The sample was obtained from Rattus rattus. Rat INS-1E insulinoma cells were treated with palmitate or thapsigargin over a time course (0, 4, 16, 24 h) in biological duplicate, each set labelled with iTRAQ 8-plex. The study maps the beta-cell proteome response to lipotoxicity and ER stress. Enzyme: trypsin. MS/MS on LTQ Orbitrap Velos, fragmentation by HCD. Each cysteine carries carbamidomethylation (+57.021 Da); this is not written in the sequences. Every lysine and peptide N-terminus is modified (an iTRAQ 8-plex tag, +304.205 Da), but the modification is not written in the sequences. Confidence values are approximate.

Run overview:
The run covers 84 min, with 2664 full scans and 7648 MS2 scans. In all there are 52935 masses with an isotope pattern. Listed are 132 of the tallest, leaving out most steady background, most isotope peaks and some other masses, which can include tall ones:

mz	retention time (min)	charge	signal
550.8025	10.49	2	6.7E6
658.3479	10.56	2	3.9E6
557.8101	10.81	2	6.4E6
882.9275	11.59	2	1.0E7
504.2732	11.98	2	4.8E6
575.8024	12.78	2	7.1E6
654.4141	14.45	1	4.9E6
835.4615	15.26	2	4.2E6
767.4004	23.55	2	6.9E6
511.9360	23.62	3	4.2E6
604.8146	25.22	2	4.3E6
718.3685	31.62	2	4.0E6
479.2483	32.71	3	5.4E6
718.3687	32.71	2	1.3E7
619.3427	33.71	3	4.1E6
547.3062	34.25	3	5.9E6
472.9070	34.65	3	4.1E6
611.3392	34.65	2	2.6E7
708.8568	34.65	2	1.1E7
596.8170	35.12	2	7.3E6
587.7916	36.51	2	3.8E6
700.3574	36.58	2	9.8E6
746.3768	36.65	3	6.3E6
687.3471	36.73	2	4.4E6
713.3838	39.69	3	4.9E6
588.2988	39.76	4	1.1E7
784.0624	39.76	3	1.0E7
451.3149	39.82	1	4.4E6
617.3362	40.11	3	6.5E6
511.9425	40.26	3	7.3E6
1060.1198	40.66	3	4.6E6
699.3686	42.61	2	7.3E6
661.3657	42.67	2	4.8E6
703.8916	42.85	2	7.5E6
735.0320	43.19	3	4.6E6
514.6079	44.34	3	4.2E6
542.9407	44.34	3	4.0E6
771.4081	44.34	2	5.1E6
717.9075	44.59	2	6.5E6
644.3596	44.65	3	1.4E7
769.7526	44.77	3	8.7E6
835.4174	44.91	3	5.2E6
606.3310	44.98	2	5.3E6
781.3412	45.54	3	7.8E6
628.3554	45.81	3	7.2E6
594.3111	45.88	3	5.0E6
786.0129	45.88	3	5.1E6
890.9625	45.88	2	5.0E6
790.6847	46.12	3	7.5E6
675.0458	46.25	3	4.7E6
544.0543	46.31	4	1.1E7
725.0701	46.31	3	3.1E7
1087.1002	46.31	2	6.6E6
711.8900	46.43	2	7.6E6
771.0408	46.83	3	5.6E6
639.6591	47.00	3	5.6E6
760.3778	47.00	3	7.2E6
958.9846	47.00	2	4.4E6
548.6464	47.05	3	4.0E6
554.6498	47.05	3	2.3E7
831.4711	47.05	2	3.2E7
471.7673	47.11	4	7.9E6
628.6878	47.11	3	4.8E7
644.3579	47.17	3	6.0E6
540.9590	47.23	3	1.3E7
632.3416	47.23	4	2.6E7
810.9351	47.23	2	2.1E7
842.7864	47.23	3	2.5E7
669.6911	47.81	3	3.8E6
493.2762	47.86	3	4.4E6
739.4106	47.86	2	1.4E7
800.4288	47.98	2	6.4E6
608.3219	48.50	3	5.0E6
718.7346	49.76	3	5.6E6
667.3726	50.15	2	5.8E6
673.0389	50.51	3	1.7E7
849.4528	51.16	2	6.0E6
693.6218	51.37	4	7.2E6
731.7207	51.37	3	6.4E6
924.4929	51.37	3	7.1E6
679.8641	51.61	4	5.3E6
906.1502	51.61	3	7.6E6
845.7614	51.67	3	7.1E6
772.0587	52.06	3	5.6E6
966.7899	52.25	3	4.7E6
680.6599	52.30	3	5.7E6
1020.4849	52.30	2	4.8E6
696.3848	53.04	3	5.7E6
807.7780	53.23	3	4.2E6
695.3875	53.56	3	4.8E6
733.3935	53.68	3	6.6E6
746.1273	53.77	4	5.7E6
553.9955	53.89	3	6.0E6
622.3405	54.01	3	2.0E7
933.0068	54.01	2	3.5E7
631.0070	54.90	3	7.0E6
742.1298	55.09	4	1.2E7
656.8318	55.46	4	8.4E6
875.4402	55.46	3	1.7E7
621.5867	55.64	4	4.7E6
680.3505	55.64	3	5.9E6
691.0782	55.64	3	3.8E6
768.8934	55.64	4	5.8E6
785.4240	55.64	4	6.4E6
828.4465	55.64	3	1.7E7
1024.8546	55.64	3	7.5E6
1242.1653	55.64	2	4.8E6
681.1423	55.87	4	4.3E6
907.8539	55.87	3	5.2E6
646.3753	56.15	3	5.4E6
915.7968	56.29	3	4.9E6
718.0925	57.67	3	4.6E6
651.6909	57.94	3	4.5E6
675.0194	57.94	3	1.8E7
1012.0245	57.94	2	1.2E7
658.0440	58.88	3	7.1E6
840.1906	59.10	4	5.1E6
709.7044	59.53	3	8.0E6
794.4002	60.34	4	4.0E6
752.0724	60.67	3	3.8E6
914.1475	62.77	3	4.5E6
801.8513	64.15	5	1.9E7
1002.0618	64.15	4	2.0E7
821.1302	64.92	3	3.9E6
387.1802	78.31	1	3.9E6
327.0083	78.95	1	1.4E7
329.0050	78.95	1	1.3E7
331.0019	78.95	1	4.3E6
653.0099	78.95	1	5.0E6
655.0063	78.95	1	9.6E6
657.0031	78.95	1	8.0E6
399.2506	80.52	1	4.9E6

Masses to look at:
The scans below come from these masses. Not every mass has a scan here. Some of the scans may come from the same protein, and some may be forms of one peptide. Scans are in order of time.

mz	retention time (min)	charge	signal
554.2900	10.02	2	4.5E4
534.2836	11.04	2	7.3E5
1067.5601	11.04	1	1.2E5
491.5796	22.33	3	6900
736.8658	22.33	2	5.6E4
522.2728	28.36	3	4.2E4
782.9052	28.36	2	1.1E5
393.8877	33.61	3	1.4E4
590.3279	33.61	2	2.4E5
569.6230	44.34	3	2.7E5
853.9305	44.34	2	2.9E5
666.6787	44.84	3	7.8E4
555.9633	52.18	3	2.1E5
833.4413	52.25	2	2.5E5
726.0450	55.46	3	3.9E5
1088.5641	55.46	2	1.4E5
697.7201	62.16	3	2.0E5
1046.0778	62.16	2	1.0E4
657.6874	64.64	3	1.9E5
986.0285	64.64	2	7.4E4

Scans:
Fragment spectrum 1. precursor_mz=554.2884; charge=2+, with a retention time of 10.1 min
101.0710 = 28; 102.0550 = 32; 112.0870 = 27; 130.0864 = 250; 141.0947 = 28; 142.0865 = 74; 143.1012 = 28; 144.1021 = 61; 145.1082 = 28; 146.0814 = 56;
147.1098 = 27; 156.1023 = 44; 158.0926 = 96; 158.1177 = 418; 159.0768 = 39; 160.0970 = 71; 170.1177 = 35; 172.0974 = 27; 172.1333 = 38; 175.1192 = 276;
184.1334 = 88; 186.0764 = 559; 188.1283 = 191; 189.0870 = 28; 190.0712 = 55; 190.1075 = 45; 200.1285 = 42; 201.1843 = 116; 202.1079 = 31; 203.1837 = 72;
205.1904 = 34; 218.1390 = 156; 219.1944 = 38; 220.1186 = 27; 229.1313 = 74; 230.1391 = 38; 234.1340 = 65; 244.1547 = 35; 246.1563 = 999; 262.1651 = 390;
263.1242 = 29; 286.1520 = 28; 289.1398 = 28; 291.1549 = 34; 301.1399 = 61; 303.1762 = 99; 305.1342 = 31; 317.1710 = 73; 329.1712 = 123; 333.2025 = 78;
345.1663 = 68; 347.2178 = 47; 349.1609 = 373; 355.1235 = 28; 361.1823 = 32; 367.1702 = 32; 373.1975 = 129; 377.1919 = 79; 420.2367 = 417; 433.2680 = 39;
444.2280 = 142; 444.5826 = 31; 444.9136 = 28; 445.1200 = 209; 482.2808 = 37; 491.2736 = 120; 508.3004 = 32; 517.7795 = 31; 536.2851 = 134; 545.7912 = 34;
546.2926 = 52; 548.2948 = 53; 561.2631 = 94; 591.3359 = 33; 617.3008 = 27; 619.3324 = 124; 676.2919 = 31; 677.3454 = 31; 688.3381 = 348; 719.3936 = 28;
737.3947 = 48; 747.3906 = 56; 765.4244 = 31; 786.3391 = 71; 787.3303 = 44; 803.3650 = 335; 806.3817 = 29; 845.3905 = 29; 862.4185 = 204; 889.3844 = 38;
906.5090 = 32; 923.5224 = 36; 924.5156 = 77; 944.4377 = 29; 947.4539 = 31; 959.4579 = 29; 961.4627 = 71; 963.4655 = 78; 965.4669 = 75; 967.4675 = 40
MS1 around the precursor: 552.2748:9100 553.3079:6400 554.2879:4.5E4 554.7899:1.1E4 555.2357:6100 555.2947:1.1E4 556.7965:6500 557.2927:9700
Candidate peptides:
1. DAQQDAR - 0.99
From: Structural maintenance of chromosomes protein 3 (Smc3, P97690, Rattus norvegicus)
Assigned peaks:
101.0710 → Q immonium
112.0870 → R-NH3 immonium
158.0926 → y1-NH3
175.1192 → y1
229.1313 → y2-NH3
246.1563 → y2
361.1823 → y3
420.2367 → b1
491.2736 → b2
591.3359 → a3
617.3008 → y5
619.3324 → b3
688.3381 → y6
719.3936 → a4
747.3906 → b4
845.3905 → b5-NH3
862.4185 → b5

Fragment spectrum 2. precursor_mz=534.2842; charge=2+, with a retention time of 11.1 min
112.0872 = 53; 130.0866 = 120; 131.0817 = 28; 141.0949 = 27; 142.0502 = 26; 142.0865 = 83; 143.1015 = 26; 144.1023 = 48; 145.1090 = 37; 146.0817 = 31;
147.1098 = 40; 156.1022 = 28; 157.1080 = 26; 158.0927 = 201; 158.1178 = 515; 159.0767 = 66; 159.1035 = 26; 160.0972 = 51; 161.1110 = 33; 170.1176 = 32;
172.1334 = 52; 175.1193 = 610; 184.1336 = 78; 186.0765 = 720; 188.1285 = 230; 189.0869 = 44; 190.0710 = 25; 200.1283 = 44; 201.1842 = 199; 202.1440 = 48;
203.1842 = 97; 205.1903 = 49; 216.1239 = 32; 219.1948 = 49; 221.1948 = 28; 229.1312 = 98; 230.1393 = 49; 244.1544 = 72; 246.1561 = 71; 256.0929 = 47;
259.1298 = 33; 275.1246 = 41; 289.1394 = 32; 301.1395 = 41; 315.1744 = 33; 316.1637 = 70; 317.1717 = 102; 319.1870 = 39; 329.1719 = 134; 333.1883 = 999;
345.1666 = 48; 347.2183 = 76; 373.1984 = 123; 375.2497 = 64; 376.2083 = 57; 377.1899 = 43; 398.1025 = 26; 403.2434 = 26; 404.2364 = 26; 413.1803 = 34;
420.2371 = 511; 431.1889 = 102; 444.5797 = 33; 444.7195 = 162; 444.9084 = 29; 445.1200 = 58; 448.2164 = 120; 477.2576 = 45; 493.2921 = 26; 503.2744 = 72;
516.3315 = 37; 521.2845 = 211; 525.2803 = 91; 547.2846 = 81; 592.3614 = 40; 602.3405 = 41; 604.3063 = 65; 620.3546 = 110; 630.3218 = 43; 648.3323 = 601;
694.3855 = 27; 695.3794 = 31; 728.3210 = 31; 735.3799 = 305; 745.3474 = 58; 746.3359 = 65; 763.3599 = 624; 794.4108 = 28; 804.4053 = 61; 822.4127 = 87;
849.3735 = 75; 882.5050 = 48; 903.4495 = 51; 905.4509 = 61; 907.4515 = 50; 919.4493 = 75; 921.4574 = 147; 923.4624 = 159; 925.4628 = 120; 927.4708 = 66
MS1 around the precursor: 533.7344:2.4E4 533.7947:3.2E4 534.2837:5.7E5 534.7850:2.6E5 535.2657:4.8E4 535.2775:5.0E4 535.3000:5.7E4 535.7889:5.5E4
Candidate peptides:
1. DTVDSAR - 0.99
From: Fibronectin type III domain containing 3a (Fndc3a, A0A8I6AXU9, Rattus norvegicus)
Assigned peaks:
112.0872 → R-NH3 immonium
131.0817 → internal SA-CO
157.1080 → y1-H2O
158.0927 → y1-NH3
159.0767 → internal SA
175.1193 → y1
229.1312 → y2-NH3
246.1561 → y2
315.1744 → y3-H2O
316.1637 → y3-NH3
333.1883 → y3
420.2371 → b1
431.1889 → y4-NH3
448.2164 → y4
493.2921 → a2
503.2744 → b2-H2O
521.2845 → b2
525.2803 → precursor-H2O++
547.2846 → y5
592.3614 → a3
602.3405 → b3-H2O
620.3546 → b3
630.3218 → y6-H2O
648.3323 → y6
735.3799 → b4
794.4108 → a5
804.4053 → b5-H2O
822.4127 → b5

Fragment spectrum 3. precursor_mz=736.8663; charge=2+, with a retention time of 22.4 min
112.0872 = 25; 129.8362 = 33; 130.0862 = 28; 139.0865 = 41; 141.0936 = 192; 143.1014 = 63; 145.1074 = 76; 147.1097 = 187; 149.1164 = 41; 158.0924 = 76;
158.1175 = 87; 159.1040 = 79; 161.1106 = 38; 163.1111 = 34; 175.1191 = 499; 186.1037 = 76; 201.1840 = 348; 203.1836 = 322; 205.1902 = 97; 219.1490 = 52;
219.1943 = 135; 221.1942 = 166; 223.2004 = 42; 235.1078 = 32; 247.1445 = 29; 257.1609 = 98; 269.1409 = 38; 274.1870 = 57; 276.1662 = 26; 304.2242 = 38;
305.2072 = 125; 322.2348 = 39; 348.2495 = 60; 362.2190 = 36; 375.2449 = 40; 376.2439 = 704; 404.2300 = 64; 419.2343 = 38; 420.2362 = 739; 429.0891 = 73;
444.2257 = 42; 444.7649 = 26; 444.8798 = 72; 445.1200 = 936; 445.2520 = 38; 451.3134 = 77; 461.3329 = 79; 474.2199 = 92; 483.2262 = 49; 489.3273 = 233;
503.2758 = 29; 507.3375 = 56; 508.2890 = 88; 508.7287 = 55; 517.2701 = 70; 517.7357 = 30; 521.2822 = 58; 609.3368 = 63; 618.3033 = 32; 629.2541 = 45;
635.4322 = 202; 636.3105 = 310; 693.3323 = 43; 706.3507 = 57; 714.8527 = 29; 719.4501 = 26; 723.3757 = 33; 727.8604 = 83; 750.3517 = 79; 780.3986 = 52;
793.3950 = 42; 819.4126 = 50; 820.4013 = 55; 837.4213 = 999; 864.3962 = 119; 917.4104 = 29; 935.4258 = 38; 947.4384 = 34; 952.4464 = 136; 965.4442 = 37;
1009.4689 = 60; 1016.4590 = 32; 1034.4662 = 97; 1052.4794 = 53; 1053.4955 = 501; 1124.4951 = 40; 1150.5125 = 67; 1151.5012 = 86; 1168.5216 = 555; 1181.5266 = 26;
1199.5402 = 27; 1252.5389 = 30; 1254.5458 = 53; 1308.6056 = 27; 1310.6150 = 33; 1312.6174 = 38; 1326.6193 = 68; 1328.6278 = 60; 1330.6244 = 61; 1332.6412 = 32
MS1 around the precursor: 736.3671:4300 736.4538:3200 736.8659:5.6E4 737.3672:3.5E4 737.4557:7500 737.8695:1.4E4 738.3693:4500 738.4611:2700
Candidate peptides:
1. DTDGGNTSFVR - 0.99
From: Apoptotic protease-activating factor 1 (Apaf1, Q9EPV5, Rattus norvegicus)
Assigned peaks:
112.0872 → R-NH3 immonium
158.0924 → y1-NH3
175.1191 → y1
219.1490 → internal FV-CO
235.1078 → internal SF
247.1445 → internal FV
257.1609 → y2-NH3
274.1870 → y2
305.2072 → whole tag
404.2300 → y3-NH3
420.2362 → b1
503.2758 → b2-H2O
508.2890 → y4
521.2822 → b2
609.3368 → y5
618.3033 → b3-H2O
636.3105 → b3
693.3323 → b4
706.3507 → y6-NH3
723.3757 → y6
727.8604 → precursor-H2O++
750.3517 → b5
780.3986 → y7
819.4126 → y8-H2O
820.4013 → y8-NH3
837.4213 → y8
864.3962 → b6
935.4258 → y9-NH3
947.4384 → b7-H2O
952.4464 → y9
965.4442 → b7
1034.4662 → b8-H2O
1052.4794 → b8
1053.4955 → y10
1181.5266 → b9-H2O
1199.5402 → b9

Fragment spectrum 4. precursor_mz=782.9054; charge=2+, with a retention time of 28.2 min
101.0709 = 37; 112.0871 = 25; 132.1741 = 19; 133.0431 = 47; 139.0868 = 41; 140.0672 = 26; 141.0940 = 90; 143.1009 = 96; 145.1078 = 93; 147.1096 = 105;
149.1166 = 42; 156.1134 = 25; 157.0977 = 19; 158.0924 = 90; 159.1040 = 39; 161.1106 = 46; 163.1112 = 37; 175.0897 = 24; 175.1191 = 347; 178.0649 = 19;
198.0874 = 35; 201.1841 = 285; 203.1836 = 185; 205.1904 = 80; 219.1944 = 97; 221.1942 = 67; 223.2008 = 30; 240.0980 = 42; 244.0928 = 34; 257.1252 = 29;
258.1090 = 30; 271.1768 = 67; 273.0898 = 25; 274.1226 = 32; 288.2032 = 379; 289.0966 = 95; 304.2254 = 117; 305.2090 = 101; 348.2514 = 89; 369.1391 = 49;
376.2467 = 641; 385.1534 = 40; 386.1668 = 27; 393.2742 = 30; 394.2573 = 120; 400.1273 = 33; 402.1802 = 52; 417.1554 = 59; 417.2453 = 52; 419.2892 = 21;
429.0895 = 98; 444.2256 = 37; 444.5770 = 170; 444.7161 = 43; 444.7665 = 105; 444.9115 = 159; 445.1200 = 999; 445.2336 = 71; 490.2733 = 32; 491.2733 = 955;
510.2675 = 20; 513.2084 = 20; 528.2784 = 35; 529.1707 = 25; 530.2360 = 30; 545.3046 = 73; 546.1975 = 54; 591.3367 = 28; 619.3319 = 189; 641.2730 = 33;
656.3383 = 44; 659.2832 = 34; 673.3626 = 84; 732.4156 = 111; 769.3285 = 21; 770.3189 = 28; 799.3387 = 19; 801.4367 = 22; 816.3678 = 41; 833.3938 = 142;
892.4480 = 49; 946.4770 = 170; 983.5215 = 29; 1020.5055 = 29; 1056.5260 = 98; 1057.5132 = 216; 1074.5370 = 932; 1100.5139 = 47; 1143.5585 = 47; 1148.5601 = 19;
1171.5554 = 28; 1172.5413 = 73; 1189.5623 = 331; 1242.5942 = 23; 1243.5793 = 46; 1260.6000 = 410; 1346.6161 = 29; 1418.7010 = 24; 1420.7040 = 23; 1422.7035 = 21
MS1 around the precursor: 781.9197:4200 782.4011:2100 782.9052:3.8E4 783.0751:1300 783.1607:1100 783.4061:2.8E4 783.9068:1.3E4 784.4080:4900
Candidate peptides:
1. ADQLCQQELR - 0.99
From: Peripherin (Prph, P21807, Rattus norvegicus)
Assigned peaks:
101.0709 → Q immonium
112.0871 → R-NH3 immonium
133.0431 → C(cam) immonium
158.0924 → y1-NH3
175.1191 → y1
240.0980 → internal QE-H2O
244.0928 → internal DQ
257.1252 → internal QQ
258.1090 → internal QE
271.1768 → y2-NH3
274.1226 → internal LC
288.2032 → y2
289.0966 → internal CQ
305.2090 → whole tag
348.2514 → a1
376.2467 → b1
386.1668 → internal QQE
402.1802 → internal QLC
417.1554 → internal CQQ
417.2453 → y3
491.2733 → b2
528.2784 → y4-NH3
530.2360 → internal QLCQ
545.3046 → y4
546.1975 → internal CQQE
591.3367 → a3
619.3319 → b3
656.3383 → y5-NH3
673.3626 → y5
732.4156 → b4
816.3678 → y6-NH3
833.3938 → y6
892.4480 → b5
946.4770 → y7
1020.5055 → b6
1056.5260 → y8-H2O
1057.5132 → y8-NH3
1074.5370 → y8
1148.5601 → b7
1171.5554 → y9-H2O
1172.5413 → y9-NH3
1189.5623 → y9

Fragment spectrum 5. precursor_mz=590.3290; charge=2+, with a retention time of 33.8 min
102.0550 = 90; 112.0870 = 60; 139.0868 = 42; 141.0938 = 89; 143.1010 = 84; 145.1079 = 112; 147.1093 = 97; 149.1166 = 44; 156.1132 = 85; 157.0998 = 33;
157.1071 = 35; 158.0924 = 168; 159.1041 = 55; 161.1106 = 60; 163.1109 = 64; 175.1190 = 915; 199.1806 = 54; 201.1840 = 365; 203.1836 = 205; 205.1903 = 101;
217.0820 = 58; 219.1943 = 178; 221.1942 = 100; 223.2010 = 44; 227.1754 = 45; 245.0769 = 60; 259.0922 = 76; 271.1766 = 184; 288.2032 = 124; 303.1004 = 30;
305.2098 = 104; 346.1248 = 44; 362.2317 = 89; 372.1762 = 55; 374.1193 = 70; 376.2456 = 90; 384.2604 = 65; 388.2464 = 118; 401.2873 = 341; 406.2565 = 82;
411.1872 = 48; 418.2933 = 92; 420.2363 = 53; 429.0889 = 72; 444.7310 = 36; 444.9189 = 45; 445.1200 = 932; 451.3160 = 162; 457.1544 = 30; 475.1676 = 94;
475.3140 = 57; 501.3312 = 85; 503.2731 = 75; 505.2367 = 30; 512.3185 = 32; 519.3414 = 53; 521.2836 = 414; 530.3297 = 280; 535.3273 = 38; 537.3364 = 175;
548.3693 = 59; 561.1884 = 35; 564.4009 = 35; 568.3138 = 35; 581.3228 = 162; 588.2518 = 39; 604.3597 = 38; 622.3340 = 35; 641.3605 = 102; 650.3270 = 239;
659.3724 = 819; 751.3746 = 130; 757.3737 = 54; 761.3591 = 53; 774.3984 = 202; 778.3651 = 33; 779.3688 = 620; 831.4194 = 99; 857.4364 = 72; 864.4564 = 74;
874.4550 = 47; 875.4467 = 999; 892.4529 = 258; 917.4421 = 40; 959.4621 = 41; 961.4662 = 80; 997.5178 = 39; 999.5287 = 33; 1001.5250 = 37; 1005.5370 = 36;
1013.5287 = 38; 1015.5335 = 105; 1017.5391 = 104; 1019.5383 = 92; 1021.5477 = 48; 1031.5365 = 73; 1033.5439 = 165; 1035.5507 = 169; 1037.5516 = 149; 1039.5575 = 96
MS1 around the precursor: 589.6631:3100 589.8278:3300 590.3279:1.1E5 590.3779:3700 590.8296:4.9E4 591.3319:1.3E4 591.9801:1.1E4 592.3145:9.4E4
Candidate peptides:
1. TDEELLR - 0.99
From: RNA pseudouridine synthase domain containing 2 (Rpusd2, D4ACD4, Rattus norvegicus)
Assigned peaks:
102.0550 → E immonium
112.0870 → R-NH3 immonium
157.1071 → y1-H2O
158.0924 → y1-NH3
175.1190 → y1
199.1806 → internal LL-CO
217.0820 → internal DE-CO
227.1754 → internal LL
245.0769 → internal DE
259.0922 → internal EE
271.1766 → y2-NH3
288.2032 → y2
305.2098 → whole tag
372.1762 → internal EEL
374.1193 → internal DEE
384.2604 → y3-NH3
401.2873 → y3
406.2565 → b1
503.2731 → b2-H2O
512.3185 → y4-H2O
521.2836 → b2
530.3297 → y4
581.3228 → precursor-H2O++
622.3340 → a3
641.3605 → y5-H2O
650.3270 → b3
659.3724 → y5
751.3746 → a4
757.3737 → y6-NH3
761.3591 → b4-H2O
774.3984 → y6
779.3688 → b4
864.4564 → a5
874.4550 → b5-H2O
892.4529 → b5
1005.5370 → b6

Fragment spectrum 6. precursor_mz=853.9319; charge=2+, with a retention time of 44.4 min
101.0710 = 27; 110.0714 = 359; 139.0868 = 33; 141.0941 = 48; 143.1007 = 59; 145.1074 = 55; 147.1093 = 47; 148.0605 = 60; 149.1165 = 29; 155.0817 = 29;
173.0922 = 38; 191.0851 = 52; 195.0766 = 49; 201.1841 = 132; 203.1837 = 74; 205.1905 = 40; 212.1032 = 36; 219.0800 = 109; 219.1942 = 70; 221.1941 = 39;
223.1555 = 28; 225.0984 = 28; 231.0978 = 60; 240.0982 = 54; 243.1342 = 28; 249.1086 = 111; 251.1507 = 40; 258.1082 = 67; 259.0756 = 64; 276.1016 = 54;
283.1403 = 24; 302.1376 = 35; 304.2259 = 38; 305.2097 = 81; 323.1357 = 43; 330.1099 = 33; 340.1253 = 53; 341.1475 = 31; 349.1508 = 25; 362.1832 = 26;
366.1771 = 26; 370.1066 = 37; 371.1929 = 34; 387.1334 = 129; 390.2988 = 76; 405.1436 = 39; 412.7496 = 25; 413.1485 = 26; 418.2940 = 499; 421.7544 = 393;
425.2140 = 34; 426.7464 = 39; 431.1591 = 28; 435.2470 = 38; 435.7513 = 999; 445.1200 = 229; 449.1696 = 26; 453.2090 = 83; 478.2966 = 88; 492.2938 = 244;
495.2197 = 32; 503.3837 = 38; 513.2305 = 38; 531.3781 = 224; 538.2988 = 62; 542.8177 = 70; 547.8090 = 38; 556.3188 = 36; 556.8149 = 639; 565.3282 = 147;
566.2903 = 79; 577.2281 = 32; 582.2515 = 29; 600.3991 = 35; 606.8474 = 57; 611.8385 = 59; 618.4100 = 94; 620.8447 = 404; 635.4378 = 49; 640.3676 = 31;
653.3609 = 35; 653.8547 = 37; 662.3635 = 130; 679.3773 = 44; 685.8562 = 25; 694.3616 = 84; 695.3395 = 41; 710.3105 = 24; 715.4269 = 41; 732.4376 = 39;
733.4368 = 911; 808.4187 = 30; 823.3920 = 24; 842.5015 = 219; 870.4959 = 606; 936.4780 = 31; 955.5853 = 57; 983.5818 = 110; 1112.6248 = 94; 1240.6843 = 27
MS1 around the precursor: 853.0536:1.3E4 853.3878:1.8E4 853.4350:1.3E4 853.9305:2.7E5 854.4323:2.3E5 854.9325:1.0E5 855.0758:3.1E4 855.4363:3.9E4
Candidate peptides:
1. LLSDHIEQM(ox)ATE - 0.99
From: SBF1/SBF2 domain-containing protein (6430548M08Rikl, A6IZL7, Rattus norvegicus)
Assigned peaks:
101.0710 → Q immonium
110.0714 → H immonium
148.0605 → y1
155.0817 → internal AT-H2O
173.0922 → internal AT
191.0851 → internal M(ox)A-CO
219.0800 → internal M(ox)A
223.1555 → internal HI-CO
231.0978 → y2-H2O
240.0982 → internal EQ-H2O
243.1342 → internal IE
249.1086 → y2
251.1507 → internal HI
258.1082 → internal EQ
276.1016 → internal QM(ox)
302.1376 → y3-H2O
305.2097 → whole tag
340.1253 → internal SDH
366.1771 → internal DHI
371.1929 → internal IEQ
387.1334 → internal EQM(ox)-H2O
390.2988 → a1
405.1436 → internal EQM(ox)
418.2940 → b1
449.1696 → y4-H2O
453.2090 → internal LSDH
492.2938 → b6++
495.2197 → internal DHIE
503.3837 → a2
531.3781 → b2
547.8090 → b7-H2O++
556.8149 → b7++
577.2281 → y5-H2O
600.3991 → b3-H2O
611.8385 → b8-H2O++
618.4100 → b3
620.8447 → b8++
685.8562 → b9-NH3++
694.3616 → b9++
715.4269 → b4-H2O
733.4368 → b4
842.5015 → a5
870.4959 → b5
955.5853 → a6
983.5818 → b6
1112.6248 → b7
1240.6843 → b8

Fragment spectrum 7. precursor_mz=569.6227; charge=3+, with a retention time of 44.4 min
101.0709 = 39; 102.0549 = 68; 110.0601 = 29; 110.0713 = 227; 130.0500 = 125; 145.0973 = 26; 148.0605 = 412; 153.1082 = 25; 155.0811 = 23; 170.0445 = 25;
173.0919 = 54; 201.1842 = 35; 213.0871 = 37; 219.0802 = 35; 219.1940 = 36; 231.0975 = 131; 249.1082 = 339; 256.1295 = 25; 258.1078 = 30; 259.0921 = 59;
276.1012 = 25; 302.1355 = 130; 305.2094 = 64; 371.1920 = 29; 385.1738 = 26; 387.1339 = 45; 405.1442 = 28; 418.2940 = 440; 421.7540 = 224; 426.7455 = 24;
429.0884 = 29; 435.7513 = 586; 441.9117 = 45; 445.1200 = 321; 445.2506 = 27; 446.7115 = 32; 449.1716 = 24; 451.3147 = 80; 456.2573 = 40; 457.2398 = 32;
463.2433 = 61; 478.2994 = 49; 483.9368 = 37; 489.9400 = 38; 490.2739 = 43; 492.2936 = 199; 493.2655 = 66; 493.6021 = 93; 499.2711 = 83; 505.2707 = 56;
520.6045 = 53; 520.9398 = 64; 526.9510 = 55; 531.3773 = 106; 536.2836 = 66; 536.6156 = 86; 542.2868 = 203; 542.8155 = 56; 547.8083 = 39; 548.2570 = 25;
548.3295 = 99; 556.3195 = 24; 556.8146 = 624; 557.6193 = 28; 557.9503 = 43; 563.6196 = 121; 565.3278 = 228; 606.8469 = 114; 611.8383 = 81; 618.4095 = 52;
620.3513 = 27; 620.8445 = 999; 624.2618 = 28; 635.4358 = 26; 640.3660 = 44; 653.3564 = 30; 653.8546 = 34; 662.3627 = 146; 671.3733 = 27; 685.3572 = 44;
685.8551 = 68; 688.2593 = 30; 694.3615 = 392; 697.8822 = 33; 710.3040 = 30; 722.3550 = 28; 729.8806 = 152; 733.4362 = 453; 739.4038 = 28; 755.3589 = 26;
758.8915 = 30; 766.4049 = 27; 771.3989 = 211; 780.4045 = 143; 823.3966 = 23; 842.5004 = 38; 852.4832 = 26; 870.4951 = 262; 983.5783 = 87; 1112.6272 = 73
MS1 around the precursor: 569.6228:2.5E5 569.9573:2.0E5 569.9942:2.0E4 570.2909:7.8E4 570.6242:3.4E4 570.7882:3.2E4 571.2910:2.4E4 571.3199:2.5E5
The same neutral mass as scan 6, at another charge and at about the same time. The peaks in common include scan 6's b6, b6++, b7, b7++, b8++, b9++, y1 and y2.
Candidate peptides:
1. LLSDHIEQM(ox)ATE - 0.99
From: SBF1/SBF2 domain-containing protein (6430548M08Rikl, A6IZL7, Rattus norvegicus)
Assigned peaks:
101.0709 → Q immonium
102.0549 → E immonium
110.0713 → H immonium
130.0500 → y1-H2O
145.0973 → internal AT-CO
148.0605 → y1
155.0811 → internal AT-H2O
173.0919 → internal AT
219.0802 → internal M(ox)A
231.0975 → y2-H2O
249.1082 → y2
258.1078 → internal EQ
276.1012 → internal QM(ox)
302.1355 → y3-H2O
305.2094 → whole tag
371.1920 → internal IEQ
387.1339 → internal EQM(ox)-H2O
405.1442 → internal EQM(ox)
418.2940 → b1
426.7455 → b5-H2O++
435.7513 → b5++
449.1716 → y4-H2O
492.2936 → b6++
531.3773 → b2
547.8083 → b7-H2O++
556.8146 → b7++
563.6196 → precursor-H2O+++
611.8383 → b8-H2O++
618.4095 → b3
620.8445 → b8++
685.3572 → b9-H2O++
685.8551 → b9-NH3++
694.3615 → b9++
729.8806 → b10++
733.4362 → b4
771.3989 → b11-H2O++
780.4045 → b11++
842.5004 → a5
852.4832 → b5-H2O
870.4951 → b5
983.5783 → b6
1112.6272 → b7

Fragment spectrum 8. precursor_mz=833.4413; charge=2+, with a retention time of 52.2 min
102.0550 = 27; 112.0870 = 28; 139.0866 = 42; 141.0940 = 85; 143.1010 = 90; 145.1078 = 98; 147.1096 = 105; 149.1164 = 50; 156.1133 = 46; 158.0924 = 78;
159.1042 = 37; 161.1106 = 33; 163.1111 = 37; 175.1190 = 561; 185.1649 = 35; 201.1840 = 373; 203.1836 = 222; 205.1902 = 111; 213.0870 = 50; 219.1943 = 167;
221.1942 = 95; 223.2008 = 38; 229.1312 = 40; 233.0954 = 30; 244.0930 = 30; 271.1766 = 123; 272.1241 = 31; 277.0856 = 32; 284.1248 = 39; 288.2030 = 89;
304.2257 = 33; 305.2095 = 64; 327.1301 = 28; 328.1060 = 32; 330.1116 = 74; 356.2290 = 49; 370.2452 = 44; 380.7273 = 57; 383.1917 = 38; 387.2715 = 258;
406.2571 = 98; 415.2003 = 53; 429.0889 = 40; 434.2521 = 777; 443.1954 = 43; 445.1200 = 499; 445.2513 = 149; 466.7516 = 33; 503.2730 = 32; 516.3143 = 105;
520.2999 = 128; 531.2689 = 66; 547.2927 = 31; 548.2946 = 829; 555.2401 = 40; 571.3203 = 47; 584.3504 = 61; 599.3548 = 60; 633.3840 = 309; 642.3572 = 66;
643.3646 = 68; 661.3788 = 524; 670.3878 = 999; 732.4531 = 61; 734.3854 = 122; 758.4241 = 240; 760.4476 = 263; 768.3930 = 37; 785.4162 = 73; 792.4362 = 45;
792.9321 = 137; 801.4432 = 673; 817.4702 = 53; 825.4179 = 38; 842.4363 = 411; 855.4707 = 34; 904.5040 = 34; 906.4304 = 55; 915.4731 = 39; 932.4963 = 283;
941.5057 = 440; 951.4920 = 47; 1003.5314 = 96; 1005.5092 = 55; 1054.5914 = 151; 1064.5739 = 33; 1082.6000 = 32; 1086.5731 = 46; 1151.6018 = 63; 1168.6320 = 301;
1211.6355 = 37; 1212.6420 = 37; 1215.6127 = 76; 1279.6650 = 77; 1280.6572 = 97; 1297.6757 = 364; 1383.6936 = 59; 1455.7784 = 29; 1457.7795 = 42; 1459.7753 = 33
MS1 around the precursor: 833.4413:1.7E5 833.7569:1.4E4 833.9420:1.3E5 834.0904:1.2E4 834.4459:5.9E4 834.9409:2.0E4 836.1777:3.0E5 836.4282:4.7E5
Candidate peptides:
1. ENIVGDAM(ox)EVLR - 0.99
From: Probable E3 ubiquitin-protein ligase HERC4 (Herc4, Q5PQN1, Rattus norvegicus)
Assigned peaks:
102.0550 → E immonium
112.0870 → R-NH3 immonium
158.0924 → y1-NH3
175.1190 → y1
244.0930 → internal GDA
271.1766 → y2-NH3
272.1241 → internal VGD
288.2030 → y2
305.2095 → whole tag
370.2452 → y3-NH3
387.2715 → y3
406.2571 → a1
434.2521 → b1
516.3143 → y4
520.2999 → a2
531.2689 → b2-NH3
548.2946 → b2
599.3548 → y5-CH4SO
633.3840 → a3
643.3646 → b3-H2O
661.3788 → b3
670.3878 → y6-CH4SO
732.4531 → a4
734.3854 → y6
760.4476 → b4
785.4162 → y7-CH4SO
801.4432 → precursor-CH4SO++
817.4702 → b5
842.4363 → y8-CH4SO
904.5040 → a6
906.4304 → y8
915.4731 → b6-NH3
932.4963 → b6
941.5057 → y9-CH4SO
1003.5314 → b7
1005.5092 → y9
1054.5914 → y10-CH4SO
1086.5731 → b8-CH4SO
1168.6320 → y11-CH4SO
1215.6127 → y11-NH3

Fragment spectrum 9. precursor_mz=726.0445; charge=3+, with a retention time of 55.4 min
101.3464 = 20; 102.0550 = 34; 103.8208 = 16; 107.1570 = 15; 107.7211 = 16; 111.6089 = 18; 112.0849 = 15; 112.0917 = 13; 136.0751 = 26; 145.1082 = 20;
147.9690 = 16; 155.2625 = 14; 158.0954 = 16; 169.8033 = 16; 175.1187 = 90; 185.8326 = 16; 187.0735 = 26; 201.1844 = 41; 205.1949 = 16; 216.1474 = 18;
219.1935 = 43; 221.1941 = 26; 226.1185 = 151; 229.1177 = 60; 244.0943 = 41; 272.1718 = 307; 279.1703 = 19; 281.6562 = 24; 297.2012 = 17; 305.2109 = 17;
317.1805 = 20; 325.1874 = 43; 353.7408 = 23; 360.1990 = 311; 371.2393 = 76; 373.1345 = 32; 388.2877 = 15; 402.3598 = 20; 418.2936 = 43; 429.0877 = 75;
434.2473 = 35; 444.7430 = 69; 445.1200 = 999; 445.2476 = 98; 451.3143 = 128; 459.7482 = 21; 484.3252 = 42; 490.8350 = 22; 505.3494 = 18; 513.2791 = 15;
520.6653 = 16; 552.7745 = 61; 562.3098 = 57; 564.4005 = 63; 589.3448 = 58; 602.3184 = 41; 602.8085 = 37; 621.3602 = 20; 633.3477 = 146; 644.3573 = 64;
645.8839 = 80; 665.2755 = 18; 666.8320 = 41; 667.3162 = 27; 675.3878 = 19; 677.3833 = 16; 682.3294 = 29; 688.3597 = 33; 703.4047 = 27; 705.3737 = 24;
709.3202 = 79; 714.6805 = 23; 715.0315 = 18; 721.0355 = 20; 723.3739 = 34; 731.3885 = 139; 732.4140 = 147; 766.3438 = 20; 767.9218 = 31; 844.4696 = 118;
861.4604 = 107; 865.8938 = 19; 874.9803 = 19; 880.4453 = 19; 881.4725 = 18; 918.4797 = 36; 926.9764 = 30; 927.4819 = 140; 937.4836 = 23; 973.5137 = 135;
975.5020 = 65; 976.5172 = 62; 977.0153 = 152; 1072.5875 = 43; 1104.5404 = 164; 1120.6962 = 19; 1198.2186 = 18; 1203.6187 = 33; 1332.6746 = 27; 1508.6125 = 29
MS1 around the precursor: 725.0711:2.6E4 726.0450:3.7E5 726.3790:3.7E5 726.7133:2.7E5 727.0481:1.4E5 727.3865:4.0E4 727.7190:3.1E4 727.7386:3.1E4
Candidate peptides:
1. EQAVEGGEVELSCLVPR - 0.99
From: Cell adhesion molecule 4 (Cadm4, Q1WIM1, Rattus norvegicus)
Assigned peaks:
102.0550 → E immonium
112.0849 → R-NH3 immonium
158.0954 → y1-NH3
175.1187 → y1
244.0943 → internal EGG
272.1718 → y2
305.2109 → whole tag
371.2393 → y3
373.1345 → internal EGGE
434.2473 → b1
484.3252 → y4
562.3098 → b2
633.3477 → b3
644.3573 → y5
731.3885 → y6
732.4140 → b4
844.4696 → y7
861.4604 → b5
918.4797 → b6
973.5137 → y8
975.5020 → b7
976.5172 → b7 M+1
1072.5875 → y9
1104.5404 → b8
1203.6187 → b9
1332.6746 → b10

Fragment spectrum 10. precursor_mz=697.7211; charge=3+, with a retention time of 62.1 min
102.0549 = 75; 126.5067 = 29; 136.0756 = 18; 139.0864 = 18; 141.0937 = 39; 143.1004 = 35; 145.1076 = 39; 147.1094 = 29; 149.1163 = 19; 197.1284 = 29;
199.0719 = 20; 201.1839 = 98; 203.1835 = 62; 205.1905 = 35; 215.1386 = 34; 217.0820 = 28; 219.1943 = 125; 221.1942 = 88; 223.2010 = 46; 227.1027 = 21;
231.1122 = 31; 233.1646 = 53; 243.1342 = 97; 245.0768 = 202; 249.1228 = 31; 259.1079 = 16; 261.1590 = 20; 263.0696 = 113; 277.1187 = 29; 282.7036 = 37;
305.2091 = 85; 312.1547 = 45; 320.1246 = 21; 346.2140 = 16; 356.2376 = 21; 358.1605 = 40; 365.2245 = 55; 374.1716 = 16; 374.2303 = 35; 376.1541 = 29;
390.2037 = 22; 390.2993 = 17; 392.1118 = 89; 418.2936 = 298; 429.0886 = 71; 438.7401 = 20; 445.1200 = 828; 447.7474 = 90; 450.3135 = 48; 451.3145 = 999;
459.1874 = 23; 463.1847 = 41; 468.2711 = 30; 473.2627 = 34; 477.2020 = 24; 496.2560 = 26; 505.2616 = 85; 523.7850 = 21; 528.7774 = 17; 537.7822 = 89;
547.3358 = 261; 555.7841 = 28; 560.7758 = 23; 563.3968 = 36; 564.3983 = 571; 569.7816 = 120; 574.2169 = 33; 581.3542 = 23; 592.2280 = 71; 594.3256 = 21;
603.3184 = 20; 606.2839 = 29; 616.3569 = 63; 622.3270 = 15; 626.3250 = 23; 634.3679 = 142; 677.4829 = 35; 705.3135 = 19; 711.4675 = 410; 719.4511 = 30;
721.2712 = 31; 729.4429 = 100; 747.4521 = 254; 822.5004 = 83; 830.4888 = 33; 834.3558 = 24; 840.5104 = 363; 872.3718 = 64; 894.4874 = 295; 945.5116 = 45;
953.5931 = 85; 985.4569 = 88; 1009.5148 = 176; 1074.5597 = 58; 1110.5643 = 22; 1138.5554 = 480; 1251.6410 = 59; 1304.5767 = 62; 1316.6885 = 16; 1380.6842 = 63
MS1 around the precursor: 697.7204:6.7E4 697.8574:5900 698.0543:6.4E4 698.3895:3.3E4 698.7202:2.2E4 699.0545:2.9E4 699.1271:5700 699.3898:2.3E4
Candidate peptides:
1. IESLM(ox)DEIEFLK - 0.99
From: Peripherin (Prph, P21807, Rattus norvegicus)
Assigned peaks:
102.0549 → E immonium
199.0719 → internal ES-H2O
215.1386 → internal EI-CO
217.0820 → internal ES
233.1646 → internal FL-CO
243.1342 → internal EI
245.0768 → internal DE
249.1228 → internal EF-CO
259.1079 → internal EF-H2O
261.1590 → internal FL
263.0696 → internal M(ox)D
277.1187 → internal EF
282.7036 → y2++
305.2091 → whole tag
356.2376 → y3++
358.1605 → internal DEI
376.1541 → internal LM(ox)D
390.2037 → internal IEF
390.2993 → a1
392.1118 → internal M(ox)DE
418.2936 → b1
451.3145 → y1
463.1847 → internal SLM(ox)D
477.2020 → internal ESLM(ox)
547.3358 → b2
564.3983 → y2
616.3569 → b3-H2O
634.3679 → b3
711.4675 → y3
719.4511 → a4
729.4429 → b4-H2O
747.4521 → b4
822.5004 → y4-H2O
830.4888 → b5-CH4SO
840.5104 → y4
894.4874 → b5
945.5116 → b6-CH4SO
953.5931 → y5
1009.5148 → b6
1074.5597 → b7-CH4SO
1110.5643 → a7
1138.5554 → b7
1251.6410 → b8
1316.6885 → b9-CH4SO
1380.6842 → b9
Likely interfering peptide: YCEDLFGDLLLK (3+, m/z 698.72): y3 677.4829, b4 872.3718, b5 985.4569, b8 1304.5767

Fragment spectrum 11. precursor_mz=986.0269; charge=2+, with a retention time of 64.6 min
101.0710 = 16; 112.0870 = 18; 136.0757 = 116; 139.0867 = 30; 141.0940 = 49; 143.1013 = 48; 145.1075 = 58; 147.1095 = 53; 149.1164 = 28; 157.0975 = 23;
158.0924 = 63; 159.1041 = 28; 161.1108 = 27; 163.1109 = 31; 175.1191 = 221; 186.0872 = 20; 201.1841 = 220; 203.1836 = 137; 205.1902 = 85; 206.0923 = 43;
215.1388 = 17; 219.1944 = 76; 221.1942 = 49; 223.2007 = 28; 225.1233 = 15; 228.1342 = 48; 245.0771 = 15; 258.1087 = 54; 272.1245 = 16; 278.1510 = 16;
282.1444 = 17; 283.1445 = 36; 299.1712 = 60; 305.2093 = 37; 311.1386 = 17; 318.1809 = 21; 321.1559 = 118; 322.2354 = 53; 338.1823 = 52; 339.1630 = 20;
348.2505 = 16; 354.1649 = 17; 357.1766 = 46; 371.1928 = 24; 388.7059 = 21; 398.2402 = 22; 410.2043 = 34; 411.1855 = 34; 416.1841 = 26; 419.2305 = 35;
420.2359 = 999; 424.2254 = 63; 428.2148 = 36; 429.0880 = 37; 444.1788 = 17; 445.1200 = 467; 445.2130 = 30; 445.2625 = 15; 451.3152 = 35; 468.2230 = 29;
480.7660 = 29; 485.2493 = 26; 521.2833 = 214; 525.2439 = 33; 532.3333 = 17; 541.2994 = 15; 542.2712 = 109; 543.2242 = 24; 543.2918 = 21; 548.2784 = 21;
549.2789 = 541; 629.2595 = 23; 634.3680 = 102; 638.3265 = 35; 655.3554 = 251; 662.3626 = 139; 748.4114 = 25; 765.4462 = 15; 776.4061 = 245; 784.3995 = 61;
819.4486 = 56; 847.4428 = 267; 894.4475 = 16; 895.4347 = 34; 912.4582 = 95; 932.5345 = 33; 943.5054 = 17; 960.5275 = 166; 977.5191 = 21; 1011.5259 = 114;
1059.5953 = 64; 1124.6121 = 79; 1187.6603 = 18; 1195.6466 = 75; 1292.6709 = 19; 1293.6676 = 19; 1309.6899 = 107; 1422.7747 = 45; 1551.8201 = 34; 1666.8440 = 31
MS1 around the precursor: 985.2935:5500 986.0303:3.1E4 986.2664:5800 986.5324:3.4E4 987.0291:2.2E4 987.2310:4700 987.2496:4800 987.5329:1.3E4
Candidate peptides:
1. DEINALVQELGFYR - 0.99
From: Selenoprotein M (Selenom, A0A0G2JZZ4, Rattus norvegicus)
Assigned peaks:
101.0710 → Q immonium
112.0870 → R-NH3 immonium
136.0757 → Y immonium
158.0924 → y1-NH3
175.1191 → y1
186.0872 → internal NA
228.1342 → internal IN
258.1087 → internal QE
283.1445 → internal FY-CO
299.1712 → internal INA
305.2093 → whole tag
311.1386 → internal FY
318.1809 → internal LGF
321.1559 → y2-NH3
338.1823 → y2
339.1630 → internal EIN-H2O
357.1766 → internal EIN
371.1928 → internal QEL
398.2402 → internal NALV
420.2359 → b1
428.2148 → internal EINA
468.2230 → y3-NH3
485.2493 → y3
521.2833 → a2
525.2439 → y4-NH3
542.2712 → y4
549.2789 → b2
634.3680 → a3
638.3265 → y5-NH3
655.3554 → y5
662.3626 → b3
748.4114 → a4
776.4061 → b4
784.3995 → y6
819.4486 → a5
847.4428 → b5
894.4475 → y7-H2O
895.4347 → y7-NH3
912.4582 → y7
932.5345 → a6
943.5054 → b6-NH3
960.5275 → b6
977.5191 → precursor-NH3++
1011.5259 → y8
1059.5953 → b7
1124.6121 → y9
1187.6603 → b8
1195.6466 → y10
1292.6709 → y11-NH3
1293.6676 → y11-NH3 M+1
1309.6899 → y11
1422.7747 → y12
1551.8201 → y13

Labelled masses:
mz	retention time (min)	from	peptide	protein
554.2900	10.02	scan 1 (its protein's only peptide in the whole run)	DAQQDAR	Smc3 (rests on one peptide)
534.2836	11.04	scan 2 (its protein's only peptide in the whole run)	DTVDSAR	Fndc3a (rests on one peptide)
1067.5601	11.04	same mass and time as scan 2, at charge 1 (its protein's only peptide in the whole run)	DTVDSAR	Fndc3a (rests on one peptide)
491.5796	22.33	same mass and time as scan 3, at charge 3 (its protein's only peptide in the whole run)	DTDGGNTSFVR	Apaf1 (rests on one peptide)
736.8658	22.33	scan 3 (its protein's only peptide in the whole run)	DTDGGNTSFVR	Apaf1 (rests on one peptide)
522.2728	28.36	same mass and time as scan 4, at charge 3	ADQLCQQELR	Prph
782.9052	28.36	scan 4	ADQLCQQELR	Prph
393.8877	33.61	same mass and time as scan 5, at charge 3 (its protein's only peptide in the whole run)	TDEELLR	Rpusd2 (rests on one peptide)
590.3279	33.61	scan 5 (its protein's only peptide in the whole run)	TDEELLR	Rpusd2 (rests on one peptide)
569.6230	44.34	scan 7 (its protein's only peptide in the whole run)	LLSDHIEQM(ox)ATE	SBF1/SBF2 domain-containing protein (A6IZL7) (rests on one peptide)
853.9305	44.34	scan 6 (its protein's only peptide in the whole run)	LLSDHIEQM(ox)ATE	SBF1/SBF2 domain-containing protein (A6IZL7) (rests on one peptide)
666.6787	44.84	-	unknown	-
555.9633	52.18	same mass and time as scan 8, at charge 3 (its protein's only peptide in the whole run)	ENIVGDAM(ox)EVLR	Herc4 (rests on one peptide)
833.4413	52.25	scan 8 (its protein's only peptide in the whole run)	ENIVGDAM(ox)EVLR	Herc4 (rests on one peptide)
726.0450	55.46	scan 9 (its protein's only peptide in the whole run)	EQAVEGGEVELSCLVPR	Cadm4 (rests on one peptide)
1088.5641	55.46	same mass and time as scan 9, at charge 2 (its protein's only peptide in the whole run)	EQAVEGGEVELSCLVPR	Cadm4 (rests on one peptide)
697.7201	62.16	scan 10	IESLM(ox)DEIEFLK	Prph
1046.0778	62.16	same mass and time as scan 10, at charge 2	IESLM(ox)DEIEFLK	Prph
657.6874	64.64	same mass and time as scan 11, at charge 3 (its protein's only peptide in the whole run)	DEINALVQELGFYR	Selenom (rests on one peptide)
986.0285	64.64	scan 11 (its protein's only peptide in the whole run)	DEINALVQELGFYR	Selenom (rests on one peptide)

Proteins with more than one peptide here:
- Scans 4 and 10: 2 peptides of Peripherin (Prph, P21807, Rattus norvegicus). These scans cover residues 137-146 and 215-226 of its 468 residues.